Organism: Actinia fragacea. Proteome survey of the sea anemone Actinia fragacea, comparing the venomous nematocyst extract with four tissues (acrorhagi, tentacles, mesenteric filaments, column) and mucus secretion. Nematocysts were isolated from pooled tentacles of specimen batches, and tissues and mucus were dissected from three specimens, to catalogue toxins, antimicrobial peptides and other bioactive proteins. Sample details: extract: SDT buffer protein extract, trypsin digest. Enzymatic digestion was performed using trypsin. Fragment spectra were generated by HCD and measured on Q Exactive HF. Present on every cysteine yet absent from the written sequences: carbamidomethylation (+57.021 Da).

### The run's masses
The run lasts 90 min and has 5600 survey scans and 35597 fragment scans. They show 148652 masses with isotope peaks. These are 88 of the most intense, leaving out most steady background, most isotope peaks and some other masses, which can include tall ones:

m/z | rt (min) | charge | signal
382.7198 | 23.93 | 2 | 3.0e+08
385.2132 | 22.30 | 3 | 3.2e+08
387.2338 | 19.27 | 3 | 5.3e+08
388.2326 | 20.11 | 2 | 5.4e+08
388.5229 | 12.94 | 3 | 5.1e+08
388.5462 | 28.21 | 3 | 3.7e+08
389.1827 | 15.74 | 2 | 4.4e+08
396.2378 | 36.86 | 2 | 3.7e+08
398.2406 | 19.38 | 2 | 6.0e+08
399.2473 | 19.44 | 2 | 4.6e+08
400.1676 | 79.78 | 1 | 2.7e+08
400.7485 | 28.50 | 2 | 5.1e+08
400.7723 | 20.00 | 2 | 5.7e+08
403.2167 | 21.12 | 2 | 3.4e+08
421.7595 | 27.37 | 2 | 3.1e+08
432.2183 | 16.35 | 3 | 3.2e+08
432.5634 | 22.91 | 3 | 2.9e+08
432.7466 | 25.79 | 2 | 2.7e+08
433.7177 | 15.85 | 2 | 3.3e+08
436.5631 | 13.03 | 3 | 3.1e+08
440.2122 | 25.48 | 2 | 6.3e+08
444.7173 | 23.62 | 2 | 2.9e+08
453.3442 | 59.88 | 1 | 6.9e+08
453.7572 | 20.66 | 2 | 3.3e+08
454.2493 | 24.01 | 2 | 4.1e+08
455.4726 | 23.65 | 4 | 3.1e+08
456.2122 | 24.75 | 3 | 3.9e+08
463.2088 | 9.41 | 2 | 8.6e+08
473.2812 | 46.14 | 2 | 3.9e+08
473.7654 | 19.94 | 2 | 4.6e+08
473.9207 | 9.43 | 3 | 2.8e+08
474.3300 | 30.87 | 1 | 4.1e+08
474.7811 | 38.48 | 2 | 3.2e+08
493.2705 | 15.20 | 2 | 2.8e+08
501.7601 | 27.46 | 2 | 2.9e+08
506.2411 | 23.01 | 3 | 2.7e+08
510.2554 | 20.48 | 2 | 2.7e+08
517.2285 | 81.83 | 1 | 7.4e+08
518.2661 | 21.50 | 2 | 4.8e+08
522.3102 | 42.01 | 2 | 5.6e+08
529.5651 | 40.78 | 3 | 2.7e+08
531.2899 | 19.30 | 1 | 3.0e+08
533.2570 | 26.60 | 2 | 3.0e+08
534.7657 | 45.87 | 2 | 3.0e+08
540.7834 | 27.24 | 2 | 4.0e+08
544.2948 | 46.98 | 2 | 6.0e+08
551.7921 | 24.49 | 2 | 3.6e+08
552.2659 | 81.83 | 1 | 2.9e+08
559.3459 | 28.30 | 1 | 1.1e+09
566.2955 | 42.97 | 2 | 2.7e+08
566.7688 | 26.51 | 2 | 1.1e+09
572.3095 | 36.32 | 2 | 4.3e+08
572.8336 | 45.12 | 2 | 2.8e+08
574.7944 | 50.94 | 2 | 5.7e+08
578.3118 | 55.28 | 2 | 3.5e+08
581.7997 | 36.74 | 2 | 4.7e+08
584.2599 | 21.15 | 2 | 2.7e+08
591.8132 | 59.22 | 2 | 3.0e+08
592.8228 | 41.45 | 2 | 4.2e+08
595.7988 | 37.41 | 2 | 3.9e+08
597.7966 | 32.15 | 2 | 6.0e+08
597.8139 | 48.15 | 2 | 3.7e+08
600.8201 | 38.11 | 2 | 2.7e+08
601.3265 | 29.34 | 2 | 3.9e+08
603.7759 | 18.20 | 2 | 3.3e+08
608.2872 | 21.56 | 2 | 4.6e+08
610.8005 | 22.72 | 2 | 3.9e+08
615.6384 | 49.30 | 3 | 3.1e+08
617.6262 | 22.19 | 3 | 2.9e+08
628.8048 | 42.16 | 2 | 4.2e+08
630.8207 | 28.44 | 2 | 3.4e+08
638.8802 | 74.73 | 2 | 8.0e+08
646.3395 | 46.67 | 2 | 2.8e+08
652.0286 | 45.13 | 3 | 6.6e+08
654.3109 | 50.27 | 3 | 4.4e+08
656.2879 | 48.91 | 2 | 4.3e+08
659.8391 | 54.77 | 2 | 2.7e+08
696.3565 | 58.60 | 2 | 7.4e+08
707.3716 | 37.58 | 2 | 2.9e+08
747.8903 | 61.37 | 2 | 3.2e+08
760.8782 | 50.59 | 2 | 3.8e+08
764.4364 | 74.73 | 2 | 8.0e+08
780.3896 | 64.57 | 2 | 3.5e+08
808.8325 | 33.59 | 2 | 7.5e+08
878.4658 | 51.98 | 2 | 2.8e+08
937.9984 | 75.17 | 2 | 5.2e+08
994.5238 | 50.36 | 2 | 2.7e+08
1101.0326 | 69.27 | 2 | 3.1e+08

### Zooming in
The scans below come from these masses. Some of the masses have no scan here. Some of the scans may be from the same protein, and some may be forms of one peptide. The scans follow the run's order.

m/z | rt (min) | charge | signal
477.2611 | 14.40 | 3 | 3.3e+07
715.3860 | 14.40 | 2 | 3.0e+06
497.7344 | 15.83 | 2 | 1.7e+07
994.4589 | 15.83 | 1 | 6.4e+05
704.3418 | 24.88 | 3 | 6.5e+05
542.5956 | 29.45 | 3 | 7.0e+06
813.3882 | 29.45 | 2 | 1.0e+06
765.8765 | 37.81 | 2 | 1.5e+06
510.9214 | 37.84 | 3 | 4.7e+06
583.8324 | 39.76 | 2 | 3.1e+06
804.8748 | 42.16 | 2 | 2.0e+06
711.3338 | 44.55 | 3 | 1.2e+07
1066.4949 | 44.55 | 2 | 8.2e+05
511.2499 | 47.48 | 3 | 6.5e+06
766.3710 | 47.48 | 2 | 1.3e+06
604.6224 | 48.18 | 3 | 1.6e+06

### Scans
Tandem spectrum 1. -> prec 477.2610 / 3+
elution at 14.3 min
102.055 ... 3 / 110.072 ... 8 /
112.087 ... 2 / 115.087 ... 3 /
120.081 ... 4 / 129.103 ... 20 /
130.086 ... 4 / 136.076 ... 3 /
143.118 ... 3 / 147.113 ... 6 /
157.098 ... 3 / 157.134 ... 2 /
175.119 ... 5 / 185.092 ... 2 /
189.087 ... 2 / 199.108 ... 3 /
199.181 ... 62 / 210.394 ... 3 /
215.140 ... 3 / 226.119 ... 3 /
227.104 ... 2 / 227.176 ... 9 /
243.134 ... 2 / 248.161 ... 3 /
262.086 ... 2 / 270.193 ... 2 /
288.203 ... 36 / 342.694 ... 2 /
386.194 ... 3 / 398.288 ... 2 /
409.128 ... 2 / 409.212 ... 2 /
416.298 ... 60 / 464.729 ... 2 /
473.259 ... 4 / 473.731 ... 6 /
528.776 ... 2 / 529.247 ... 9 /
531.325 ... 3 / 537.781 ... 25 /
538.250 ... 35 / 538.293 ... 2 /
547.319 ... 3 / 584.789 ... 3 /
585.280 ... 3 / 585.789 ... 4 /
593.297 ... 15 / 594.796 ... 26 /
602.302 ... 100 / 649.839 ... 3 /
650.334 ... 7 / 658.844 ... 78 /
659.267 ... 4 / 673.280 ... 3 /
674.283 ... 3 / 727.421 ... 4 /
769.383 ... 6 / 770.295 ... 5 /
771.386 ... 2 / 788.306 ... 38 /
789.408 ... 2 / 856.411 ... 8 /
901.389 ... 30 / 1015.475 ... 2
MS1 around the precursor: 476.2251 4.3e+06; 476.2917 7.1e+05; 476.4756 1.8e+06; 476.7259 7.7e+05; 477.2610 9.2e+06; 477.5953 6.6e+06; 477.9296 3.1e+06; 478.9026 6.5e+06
Best candidate: IIEEREEDLRK [high, 99%]
From: Spectrin alpha chain, non-erythrocytic 1-like (LOC116308157, A0A6P8J9G7, Actinia tenebrosa)
Ions assigned:
ion	m/z
immonium E	102.06
immonium R-NH3	112.09
y1-H2O	129.10
y1-NH3	130.09
y1	147.11
a2	199.18
int IE-CO	215.14
b2	227.18
int IE	243.13
int LR	270.19
y3-H2O	398.29
y3	416.30
y7++	473.26
y8-H2O++	528.78
y4	531.33
y8++	537.78
y9-H2O++	593.30
y9++	602.30
y10-H2O++	649.84
y10-NH3++	650.33
y10++	658.84
y6	789.41

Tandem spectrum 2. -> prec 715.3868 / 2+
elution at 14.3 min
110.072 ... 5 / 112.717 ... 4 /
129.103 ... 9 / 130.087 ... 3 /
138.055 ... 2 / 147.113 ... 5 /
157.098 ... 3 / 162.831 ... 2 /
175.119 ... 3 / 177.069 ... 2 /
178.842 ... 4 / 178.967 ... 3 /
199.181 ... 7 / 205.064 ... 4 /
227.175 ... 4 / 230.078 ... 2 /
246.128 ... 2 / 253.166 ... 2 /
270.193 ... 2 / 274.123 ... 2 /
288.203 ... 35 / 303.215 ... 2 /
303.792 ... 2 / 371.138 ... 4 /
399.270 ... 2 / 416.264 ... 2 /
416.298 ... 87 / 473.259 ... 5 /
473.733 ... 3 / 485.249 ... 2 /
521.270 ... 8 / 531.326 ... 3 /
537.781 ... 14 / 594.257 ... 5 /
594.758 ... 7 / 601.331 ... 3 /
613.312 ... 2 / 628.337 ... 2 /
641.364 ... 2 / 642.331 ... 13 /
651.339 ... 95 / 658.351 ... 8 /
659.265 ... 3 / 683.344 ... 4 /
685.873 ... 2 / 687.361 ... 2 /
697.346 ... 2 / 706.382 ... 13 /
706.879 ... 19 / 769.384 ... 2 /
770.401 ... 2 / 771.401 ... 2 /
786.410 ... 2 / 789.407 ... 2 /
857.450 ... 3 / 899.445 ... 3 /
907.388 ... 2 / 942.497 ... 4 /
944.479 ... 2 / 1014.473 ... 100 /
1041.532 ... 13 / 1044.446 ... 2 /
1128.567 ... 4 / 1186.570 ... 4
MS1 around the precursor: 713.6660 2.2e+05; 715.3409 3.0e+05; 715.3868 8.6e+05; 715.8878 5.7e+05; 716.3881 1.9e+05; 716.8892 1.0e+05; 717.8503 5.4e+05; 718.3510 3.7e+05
The same neutral mass as scan 1, at another charge and at about the same time. Shared peaks include that scan's b2, y1, y3, y4, y6, y7++ and y8++.
Best candidate: IIEEREEDLRK [high, 99%]
From: Spectrin alpha chain, non-erythrocytic 1-like (LOC116308157, A0A6P8J9G7, Actinia tenebrosa)
Ions assigned:
ion	m/z
y1-H2O	129.10
y1-NH3	130.09
y1	147.11
a2	199.18
b2	227.18
int LR	270.19
y2	303.22
y3-NH3	399.27
y3	416.30
y7++	473.26
y4	531.33
y8++	537.78
b5	641.36
b10++	642.33
precursor-H2O++	706.38
precursor-NH3++	706.88
b6	770.40
y6-H2O	771.40
y6	789.41
b7	899.45
b8	1014.47
y9-NH3	1186.57

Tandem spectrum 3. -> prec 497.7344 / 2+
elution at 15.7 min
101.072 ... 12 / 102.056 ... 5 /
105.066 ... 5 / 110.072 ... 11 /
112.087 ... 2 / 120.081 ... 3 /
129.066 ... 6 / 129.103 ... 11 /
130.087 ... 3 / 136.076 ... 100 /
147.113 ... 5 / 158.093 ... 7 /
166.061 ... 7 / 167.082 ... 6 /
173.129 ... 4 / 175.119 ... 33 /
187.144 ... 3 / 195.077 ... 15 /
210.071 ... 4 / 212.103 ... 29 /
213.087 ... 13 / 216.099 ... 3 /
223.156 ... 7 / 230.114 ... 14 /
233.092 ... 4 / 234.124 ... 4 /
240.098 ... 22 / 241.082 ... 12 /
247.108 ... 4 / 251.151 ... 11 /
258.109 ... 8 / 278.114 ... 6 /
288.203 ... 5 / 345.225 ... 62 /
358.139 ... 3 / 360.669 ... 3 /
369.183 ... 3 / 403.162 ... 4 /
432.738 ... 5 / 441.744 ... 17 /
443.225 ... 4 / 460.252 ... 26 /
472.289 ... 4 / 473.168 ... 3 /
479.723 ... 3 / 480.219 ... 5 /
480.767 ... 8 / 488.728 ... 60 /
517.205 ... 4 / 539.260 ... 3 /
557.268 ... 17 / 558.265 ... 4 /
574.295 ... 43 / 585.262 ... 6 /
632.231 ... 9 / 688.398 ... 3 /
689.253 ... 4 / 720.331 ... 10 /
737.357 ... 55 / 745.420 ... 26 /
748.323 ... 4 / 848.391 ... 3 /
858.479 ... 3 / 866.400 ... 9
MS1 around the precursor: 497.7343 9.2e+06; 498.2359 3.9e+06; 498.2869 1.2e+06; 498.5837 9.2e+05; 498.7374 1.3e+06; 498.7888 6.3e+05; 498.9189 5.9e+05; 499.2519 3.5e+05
Best candidate: QEYNDGLR [high, 99%]
From: Spectrin alpha chain, non-erythrocytic 1-like (LOC116308157, A0A6P8J9G7, Actinia tenebrosa)
Ions assigned:
ion	m/z
a1	101.07
immonium E	102.06
immonium R-NH3	112.09
immonium Y	136.08
y1-NH3	158.09
y1	175.12
a2	230.11
b2-H2O	240.10
b2-NH3	241.08
b2	258.11
int YN	278.11
y2	288.20
y3	345.23
y6-NH3++	360.67
y6++	369.18
b3-H2O	403.16
y4-NH3	443.23
y4	460.25
precursor-H2O++	488.73
b4-H2O	517.21
y5-NH3	557.27
y5	574.30
b5-H2O	632.23
b6-H2O	689.25
y6-NH3	720.33
y6	737.36
y7-H2O	848.39
y7	866.40

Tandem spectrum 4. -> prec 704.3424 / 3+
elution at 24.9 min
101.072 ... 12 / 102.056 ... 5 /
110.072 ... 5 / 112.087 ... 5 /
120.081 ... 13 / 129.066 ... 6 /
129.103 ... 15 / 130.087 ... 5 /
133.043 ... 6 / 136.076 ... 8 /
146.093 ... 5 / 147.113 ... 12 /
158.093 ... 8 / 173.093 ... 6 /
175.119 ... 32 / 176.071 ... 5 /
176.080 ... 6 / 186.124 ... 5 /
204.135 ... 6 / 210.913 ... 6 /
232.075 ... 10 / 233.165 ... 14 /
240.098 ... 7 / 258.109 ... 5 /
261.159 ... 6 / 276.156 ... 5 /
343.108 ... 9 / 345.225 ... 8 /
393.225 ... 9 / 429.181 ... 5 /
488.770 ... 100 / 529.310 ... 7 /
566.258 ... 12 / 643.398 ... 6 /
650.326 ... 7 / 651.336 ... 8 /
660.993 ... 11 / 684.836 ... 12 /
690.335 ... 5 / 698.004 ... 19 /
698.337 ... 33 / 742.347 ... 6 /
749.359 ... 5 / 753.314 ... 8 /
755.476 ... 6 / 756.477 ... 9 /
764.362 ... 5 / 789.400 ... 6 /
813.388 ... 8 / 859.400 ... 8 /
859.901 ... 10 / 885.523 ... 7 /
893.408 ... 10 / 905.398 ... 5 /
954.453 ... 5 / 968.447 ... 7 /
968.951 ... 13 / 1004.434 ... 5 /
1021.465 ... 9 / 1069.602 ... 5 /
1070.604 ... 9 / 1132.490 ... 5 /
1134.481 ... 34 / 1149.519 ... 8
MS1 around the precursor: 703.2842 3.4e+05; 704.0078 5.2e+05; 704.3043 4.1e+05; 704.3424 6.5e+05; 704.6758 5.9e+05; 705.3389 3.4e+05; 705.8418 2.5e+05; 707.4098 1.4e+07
Best candidate: EAQRQEYNDGLRQEFAR picked at isotope +1 [high, 98%]
From: Spectrin alpha chain, non-erythrocytic 1-like (LOC116308157, A0A6P8J9G7, Actinia tenebrosa)
Ions assigned:
ion	m/z
immonium Q	101.07
a1	102.06
immonium R-NH3	112.09
immonium F	120.08
immonium Y	136.08
y1-NH3	158.09
a2	173.09
y1	175.12
int QE-H2O	240.10
int QE	258.11
y3	393.23
y8++	488.77
y5	650.33
y16+++	660.99
y11++	684.84
precursor-H2O+++	698.00
precursor-NH3+++	698.34
b6	742.35
y12++	749.36
y6-NH3	789.40
y13++	813.39
b14++	859.40
b14++ M+1	859.90
b16++	968.45
b16++ M+1	968.95
b9	1134.48

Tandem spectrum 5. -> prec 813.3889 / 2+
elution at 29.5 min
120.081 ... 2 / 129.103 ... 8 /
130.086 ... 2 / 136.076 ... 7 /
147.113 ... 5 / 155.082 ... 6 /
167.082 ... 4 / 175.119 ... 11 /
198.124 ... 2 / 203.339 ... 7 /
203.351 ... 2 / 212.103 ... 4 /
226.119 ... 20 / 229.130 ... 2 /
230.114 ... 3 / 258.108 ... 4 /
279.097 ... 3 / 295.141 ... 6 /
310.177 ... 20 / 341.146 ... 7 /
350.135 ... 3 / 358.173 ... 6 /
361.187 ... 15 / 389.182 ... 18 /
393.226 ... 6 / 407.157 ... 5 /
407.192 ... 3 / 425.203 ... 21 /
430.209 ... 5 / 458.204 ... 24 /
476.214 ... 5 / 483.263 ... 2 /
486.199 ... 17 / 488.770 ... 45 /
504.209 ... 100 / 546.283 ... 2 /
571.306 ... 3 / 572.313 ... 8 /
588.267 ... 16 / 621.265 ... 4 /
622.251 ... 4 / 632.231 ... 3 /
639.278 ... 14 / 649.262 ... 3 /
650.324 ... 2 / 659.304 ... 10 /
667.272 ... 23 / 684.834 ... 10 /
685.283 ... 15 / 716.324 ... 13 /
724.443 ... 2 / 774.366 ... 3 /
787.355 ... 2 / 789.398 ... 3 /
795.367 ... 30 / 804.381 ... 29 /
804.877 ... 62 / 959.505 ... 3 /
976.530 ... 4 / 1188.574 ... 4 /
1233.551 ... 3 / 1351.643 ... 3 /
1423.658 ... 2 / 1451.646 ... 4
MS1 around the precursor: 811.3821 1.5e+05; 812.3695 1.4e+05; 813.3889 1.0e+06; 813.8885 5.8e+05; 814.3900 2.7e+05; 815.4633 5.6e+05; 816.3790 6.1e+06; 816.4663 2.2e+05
Relative to scan 3, this peptide measures about 631.31 Da heavier. Recurring here: scan 3's b2 and y1. Shifted by that mass, divided by the ion's charge: that scan's y3 to 976.53 (y8 here), y6++ to 684.83 (y11++ here).
Best candidate: QEYNDGLRQEFAR [high, 99%]
From: Spectrin alpha chain, non-erythrocytic 1-like (LOC116308157, A0A6P8J9G7, Actinia tenebrosa)
Ions assigned:
ion	m/z
immonium F	120.08
immonium Y	136.08
y1	175.12
y2-NH3	229.13
a2	230.11
b2	258.11
y3	393.23
int EYN	407.16
int QEFA	476.21
y8++	488.77
y9++	546.28
b5-H2O	632.23
y5	650.32
y11++	684.83
y6-NH3	789.40
precursor-H2O++	804.38
precursor-NH3++	804.88
y8-NH3	959.51
y8	976.53
y10-NH3	1188.57
b10	1233.55
y11-NH3	1351.64
a12	1423.66
b12	1451.65

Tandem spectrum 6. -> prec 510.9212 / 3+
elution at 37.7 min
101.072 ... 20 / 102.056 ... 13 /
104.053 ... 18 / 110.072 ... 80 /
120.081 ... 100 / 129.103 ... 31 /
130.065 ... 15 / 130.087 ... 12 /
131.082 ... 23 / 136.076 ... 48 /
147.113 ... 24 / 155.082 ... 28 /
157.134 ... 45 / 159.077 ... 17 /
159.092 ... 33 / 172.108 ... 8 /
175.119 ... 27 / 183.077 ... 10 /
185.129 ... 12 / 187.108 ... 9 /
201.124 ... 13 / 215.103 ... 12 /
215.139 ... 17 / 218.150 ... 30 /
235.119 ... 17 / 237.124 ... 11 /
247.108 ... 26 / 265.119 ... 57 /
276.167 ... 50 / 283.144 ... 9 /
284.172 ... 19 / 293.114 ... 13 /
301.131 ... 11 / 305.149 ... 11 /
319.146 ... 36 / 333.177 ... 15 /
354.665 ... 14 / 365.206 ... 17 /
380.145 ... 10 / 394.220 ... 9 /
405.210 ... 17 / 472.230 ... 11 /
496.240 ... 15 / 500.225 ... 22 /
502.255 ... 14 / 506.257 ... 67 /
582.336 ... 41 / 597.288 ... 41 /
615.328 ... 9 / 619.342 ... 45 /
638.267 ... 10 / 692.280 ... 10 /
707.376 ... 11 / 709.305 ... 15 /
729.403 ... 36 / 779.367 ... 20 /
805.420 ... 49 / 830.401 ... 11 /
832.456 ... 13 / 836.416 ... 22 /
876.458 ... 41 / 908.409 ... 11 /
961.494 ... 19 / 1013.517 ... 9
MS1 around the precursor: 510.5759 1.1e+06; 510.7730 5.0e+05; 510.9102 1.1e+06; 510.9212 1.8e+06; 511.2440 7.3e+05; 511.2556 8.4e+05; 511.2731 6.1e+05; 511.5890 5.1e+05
Best candidate: QANGFHAWLTETR [high, 99%]
From: Spectrin alpha chain, non-erythrocytic 1-like (LOC116308157, A0A6P8J9G7, Actinia tenebrosa)
Ions assigned:
ion	m/z
a1	101.07
immonium E	102.06
immonium H	110.07
immonium F	120.08
immonium W	159.09
a2	172.11
y1	175.12
b2-NH3	183.08
int LT	215.14
y2	276.17
b6-H2O++	319.15
b7-H2O++	354.67
y3	405.21
b5-H2O	500.23
y4	506.26
y5	619.34
b6-NH3	638.27
b7-NH3	709.31
y6	805.42
y7	876.46
y8	1013.52

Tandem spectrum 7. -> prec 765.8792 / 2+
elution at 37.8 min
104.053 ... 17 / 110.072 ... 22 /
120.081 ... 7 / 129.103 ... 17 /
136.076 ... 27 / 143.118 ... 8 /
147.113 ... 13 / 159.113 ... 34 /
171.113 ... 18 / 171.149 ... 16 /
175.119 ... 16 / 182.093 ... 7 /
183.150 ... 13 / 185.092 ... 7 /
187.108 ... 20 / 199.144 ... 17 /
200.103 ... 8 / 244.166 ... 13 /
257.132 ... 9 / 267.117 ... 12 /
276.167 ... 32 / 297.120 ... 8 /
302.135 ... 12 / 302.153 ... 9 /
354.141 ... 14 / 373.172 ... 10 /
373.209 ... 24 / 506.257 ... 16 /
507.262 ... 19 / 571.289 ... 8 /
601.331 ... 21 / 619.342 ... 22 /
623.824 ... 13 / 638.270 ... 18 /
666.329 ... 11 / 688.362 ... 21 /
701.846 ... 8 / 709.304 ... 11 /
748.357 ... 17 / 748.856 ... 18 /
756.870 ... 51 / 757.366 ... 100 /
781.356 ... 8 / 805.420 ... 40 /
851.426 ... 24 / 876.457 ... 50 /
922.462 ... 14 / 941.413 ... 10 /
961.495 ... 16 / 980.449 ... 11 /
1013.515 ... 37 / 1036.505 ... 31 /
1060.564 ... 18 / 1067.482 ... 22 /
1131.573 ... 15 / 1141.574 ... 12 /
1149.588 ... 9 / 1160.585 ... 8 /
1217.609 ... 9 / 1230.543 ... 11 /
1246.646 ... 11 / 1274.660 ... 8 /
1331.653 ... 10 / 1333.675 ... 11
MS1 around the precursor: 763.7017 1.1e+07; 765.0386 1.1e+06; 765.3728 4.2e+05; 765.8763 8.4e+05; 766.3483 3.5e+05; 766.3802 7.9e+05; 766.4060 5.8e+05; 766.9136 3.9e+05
Same neutral mass as scan 6, in a different charge state and at about the same time. Shared peaks include scan 6's y1, y2, y4, y5, y6, y7 and y8.
Best candidate: QANGFHAWLTETR [high, 99%]
From: Spectrin alpha chain, non-erythrocytic 1-like (LOC116308157, A0A6P8J9G7, Actinia tenebrosa)
Ions assigned:
ion	m/z
immonium H	110.07
immonium F	120.08
y1	175.12
b2-H2O	182.09
b2	200.10
y2	276.17
b3-NH3	297.12
b4-NH3	354.14
y4	506.26
y8++	507.26
y5-H2O	601.33
y5	619.34
b6-NH3	638.27
y11++	666.33
y12++	701.85
b7-NH3	709.30
precursor-H2O++	756.87
precursor-NH3++	757.37
y6	805.42
y7	876.46
y8	1013.52
y9	1160.59
y10	1217.61
y11	1331.65

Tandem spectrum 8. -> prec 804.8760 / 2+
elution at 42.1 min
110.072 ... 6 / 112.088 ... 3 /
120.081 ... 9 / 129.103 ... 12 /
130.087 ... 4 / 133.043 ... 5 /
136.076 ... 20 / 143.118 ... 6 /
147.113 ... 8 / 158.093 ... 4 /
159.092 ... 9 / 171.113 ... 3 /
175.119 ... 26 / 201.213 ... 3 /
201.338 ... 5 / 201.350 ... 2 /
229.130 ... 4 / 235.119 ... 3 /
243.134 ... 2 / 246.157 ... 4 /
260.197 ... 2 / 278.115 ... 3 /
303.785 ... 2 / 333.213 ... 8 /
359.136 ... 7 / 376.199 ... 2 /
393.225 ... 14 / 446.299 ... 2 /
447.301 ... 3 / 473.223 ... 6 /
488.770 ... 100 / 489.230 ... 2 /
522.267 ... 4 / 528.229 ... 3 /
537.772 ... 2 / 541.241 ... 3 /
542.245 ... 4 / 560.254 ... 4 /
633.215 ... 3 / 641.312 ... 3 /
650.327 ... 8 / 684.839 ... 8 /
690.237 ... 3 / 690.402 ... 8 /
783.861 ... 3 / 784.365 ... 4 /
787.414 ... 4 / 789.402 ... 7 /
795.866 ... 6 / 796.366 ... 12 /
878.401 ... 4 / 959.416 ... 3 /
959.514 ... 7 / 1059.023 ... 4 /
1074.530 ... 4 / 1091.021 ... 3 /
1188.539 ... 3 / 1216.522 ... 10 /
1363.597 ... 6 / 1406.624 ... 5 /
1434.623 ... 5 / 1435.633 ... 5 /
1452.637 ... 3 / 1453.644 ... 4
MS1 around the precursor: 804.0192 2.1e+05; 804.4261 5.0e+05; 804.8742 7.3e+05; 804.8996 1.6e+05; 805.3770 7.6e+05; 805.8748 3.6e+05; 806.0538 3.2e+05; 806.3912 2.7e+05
Relative to scan 5, this peptide measures about 17.03 Da lighter. The peaks in common include scan 5's y1, y3, y5, y8++ and y11++. Shifted by that mass: that scan's b10 to 1216.52, b12 to 1434.62.
Best candidate: [Gln->pyro-Glu]-QEYNDGLRQEFAR [high, 99%]
From: Spectrin alpha chain, non-erythrocytic 1-like (LOC116308157, A0A6P8J9G7, Actinia tenebrosa)
Ions assigned:
ion	m/z
immonium R-NH3	112.09
immonium F	120.08
immonium Y	136.08
int GL-CO	143.12
y1-NH3	158.09
int GL	171.11
y1	175.12
y2-NH3	229.13
y2	246.16
int YN	278.12
y3-NH3	376.20
y3	393.23
y8++	488.77
y4	522.27
y9-NH3++	537.77
b5	633.22
y5	650.33
y11++	684.84
b6	690.24
y6-NH3	789.40
precursor-H2O++	795.87
precursor-NH3++	796.37
b8	959.42
y8-NH3	959.51
y9-NH3	1074.53
b10	1216.52
b11	1363.60
b12	1434.62
b12 M+1	1435.63

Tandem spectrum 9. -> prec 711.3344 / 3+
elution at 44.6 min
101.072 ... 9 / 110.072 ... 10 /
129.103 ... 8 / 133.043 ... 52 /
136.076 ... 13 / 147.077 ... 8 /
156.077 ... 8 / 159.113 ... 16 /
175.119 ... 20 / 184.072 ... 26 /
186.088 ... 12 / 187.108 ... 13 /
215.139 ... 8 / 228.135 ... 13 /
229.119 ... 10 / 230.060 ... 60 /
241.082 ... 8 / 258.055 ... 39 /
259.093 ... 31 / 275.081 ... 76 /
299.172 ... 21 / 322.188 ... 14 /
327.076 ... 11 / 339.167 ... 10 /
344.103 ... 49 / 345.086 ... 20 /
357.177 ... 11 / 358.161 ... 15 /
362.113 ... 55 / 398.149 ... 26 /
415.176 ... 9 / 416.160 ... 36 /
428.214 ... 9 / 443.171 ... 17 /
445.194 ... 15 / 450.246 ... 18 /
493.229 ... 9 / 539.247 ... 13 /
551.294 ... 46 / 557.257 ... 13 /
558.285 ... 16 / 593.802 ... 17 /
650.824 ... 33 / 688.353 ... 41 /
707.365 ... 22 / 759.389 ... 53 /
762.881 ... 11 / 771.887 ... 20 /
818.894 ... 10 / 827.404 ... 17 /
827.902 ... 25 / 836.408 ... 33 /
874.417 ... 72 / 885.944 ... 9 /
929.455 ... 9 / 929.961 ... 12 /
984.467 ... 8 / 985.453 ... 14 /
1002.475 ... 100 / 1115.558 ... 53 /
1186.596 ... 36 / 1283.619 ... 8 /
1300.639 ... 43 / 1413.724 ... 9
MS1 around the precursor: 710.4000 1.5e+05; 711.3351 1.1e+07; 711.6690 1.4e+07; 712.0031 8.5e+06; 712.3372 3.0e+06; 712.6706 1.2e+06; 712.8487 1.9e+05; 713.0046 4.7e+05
Best candidate: CNSVEEINALQDAHTQFR [high, 99%]
From: Spectrin alpha chain, non-erythrocytic 1-like (LOC116308157, A0A6P8J9G7, Actinia tenebrosa)
Ions assigned:
ion	m/z
immonium Q	101.07
immonium H	110.07
a1	133.04
int SV-CO	159.11
y1	175.12
int NA	186.09
int SV	187.11
int IN	228.14
int VE	229.12
int EE-H2O	241.08
b2-NH3	258.06
int EE	259.09
b2	275.08
int INA	299.17
y2	322.19
int EIN-H2O	339.17
b3-H2O	344.10
b3-NH3	345.09
int EIN	357.18
int VEE	358.16
b3	362.11
int EINA	428.21
b4-H2O	443.17
int SVEE	445.19
y3	450.25
y8-NH3++	493.23
y4	551.29
y9++	558.29
y10++	593.80
y11++	650.82
y5	688.35
y12++	707.37
y6	759.39
y13-H2O++	762.88
y13++	771.89
y14-H2O++	827.40
y14-NH3++	827.90
y14++	836.41
y7	874.42
y15++	885.94
y16++	929.46
y16++ M+1	929.96
y8-H2O	984.47
y8-NH3	985.45
y8	1002.48
y9	1115.56
y10	1186.60
y11-NH3	1283.62
y11	1300.64
y12	1413.72

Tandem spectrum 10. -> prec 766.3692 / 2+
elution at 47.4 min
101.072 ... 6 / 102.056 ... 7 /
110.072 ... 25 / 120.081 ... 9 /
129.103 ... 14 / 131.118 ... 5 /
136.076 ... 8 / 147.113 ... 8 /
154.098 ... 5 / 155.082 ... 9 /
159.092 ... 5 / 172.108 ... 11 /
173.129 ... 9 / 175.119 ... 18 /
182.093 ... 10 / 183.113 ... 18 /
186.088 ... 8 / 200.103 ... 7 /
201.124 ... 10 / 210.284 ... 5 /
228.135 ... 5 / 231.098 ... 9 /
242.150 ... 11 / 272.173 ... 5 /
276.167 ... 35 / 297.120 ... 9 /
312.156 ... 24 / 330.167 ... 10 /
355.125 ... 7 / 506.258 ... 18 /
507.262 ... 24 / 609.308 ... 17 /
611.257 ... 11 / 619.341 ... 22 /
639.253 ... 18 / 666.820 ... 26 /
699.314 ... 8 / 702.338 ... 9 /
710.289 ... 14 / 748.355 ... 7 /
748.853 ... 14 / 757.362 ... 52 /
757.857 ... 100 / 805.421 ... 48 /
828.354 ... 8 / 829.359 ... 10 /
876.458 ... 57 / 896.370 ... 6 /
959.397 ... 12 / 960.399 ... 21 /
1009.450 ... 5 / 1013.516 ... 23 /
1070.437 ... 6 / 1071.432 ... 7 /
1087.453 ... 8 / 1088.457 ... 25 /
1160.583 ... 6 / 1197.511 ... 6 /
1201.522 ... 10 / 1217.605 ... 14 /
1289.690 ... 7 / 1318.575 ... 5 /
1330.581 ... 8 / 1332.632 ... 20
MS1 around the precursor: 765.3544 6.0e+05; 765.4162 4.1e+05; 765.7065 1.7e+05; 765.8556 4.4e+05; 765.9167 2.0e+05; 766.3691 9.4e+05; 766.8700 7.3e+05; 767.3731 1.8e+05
Compared with scan 7, the neutral mass is about 0.98 Da heavier. Shared peaks include scan 7's y4, y5, y6, y7, y8, y8++, y9 and y10. Shifted by that mass, divided by the ion's charge: that scan's y11 to 1332.63, y11++ to 666.82, y12++ to 702.34.
Best candidate: QAN[Deamidated]GFHAWLTETR [high, 99%]
From: Spectrin alpha chain, non-erythrocytic 1-like (LOC116308157, A0A6P8J9G7, Actinia tenebrosa)
Ions assigned:
ion	m/z
a1	101.07
immonium E	102.06
immonium H	110.07
immonium F	120.08
immonium W	159.09
a2	172.11
y1	175.12
b2-H2O	182.09
b2	200.10
int TE	231.10
y2	276.17
b3-H2O	297.12
b4-NH3	355.13
y4	506.26
y8++	507.26
y10++	609.31
y5	619.34
b6-NH3	639.25
y11++	666.82
y12++	702.34
b7-NH3	710.29
precursor-H2O++	757.36
precursor-NH3++	757.86
y6	805.42
y7	876.46
b8-NH3	896.37
b9-NH3	1009.45
y8	1013.52
y9	1160.58
y10	1217.61
y11	1332.63

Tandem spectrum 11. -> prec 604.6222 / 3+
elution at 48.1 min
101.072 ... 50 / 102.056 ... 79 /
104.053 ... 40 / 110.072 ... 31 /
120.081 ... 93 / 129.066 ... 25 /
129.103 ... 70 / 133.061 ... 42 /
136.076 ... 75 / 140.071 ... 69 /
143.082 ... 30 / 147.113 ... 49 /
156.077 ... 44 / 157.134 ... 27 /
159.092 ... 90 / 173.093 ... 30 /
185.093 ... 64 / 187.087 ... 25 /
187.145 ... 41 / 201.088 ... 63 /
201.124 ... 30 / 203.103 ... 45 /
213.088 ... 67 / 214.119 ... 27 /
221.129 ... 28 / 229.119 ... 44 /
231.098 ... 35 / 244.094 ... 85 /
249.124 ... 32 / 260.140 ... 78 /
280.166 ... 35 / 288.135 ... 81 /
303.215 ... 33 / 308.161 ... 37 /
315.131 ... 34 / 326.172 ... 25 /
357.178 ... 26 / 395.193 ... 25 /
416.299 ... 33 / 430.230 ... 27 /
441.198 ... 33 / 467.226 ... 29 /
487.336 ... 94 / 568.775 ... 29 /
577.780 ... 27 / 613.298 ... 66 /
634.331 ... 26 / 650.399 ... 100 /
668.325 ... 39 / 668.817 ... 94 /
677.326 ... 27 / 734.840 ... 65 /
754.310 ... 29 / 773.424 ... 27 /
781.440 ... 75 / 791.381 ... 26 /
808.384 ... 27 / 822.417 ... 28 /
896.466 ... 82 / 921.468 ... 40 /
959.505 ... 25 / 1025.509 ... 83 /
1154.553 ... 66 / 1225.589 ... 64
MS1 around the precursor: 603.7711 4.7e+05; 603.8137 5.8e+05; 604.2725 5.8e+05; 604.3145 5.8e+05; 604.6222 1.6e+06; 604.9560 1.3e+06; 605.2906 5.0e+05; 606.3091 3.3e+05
Best candidate: ETLDQAEEDMYALRK [high, 99%]
From: Spectrin alpha chain, non-erythrocytic 1-like (LOC116308157, A0A6P8J9G7, Actinia tenebrosa)
Ions assigned:
ion	m/z
immonium Q	101.07
a1	102.06
immonium M	104.05
y1-H2O	129.10
immonium Y	136.08
y1	147.11
int AE-CO	173.09
int AE	201.09
int LD-CO	201.12
a2	203.10
b2-H2O	213.09
int LD	229.12
b2	231.10
int DQ	244.09
y2	303.22
int DQA	315.13
b3-H2O	326.17
int LDQ	357.18
y3	416.30
b4-H2O	441.20
y4	487.34
y9-H2O++	568.78
y9++	577.78
y10++	613.30
y5	650.40
y11-H2O++	668.33
y11-NH3++	668.82
y11++	677.33
y12++	734.84
y6	781.44
y13++	791.38
y7	896.47
y8	1025.51
y9	1154.55
y10	1225.59

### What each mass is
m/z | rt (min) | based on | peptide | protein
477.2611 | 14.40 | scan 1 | IIEEREEDLRK | Spectrin alpha chain, non-erythrocytic 1-like (A0A6P8J9G7)
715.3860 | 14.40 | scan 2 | IIEEREEDLRK | Spectrin alpha chain, non-erythrocytic 1-like (A0A6P8J9G7)
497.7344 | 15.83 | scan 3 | QEYNDGLR | Spectrin alpha chain, non-erythrocytic 1-like (A0A6P8J9G7)
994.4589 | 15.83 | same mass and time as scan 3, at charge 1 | QEYNDGLR | Spectrin alpha chain, non-erythrocytic 1-like (A0A6P8J9G7)
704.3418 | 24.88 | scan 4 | EAQRQEYNDGLRQEFAR picked at isotope +1 | Spectrin alpha chain, non-erythrocytic 1-like (A0A6P8J9G7)
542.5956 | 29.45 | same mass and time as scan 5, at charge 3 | QEYNDGLRQEFAR | Spectrin alpha chain, non-erythrocytic 1-like (A0A6P8J9G7)
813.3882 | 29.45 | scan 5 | QEYNDGLRQEFAR | Spectrin alpha chain, non-erythrocytic 1-like (A0A6P8J9G7)
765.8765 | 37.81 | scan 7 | QANGFHAWLTETR | Spectrin alpha chain, non-erythrocytic 1-like (A0A6P8J9G7)
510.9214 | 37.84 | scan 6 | QANGFHAWLTETR | Spectrin alpha chain, non-erythrocytic 1-like (A0A6P8J9G7)
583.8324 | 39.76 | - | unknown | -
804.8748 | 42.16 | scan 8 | [Gln->pyro-Glu]-QEYNDGLRQEFAR | Spectrin alpha chain, non-erythrocytic 1-like (A0A6P8J9G7)
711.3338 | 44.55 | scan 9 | CNSVEEINALQDAHTQFR | Spectrin alpha chain, non-erythrocytic 1-like (A0A6P8J9G7)
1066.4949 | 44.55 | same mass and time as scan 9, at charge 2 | CNSVEEINALQDAHTQFR | Spectrin alpha chain, non-erythrocytic 1-like (A0A6P8J9G7)
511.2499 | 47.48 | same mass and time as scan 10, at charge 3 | QAN[Deamidated]GFHAWLTETR | Spectrin alpha chain, non-erythrocytic 1-like (A0A6P8J9G7)
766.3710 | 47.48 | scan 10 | QAN[Deamidated]GFHAWLTETR | Spectrin alpha chain, non-erythrocytic 1-like (A0A6P8J9G7)
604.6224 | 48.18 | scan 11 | ETLDQAEEDMYALRK | Spectrin alpha chain, non-erythrocytic 1-like (A0A6P8J9G7)

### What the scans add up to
- Scans 1, 2, 3, 4, 5, 6, 7, 8, 9, 10 and 11: 7 peptides of Spectrin alpha chain, non-erythrocytic 1-like (LOC116308157, A0A6P8J9G7, Actinia tenebrosa). These scans cover residues 2066-2098 and 2131-2171 of its 2414 residues.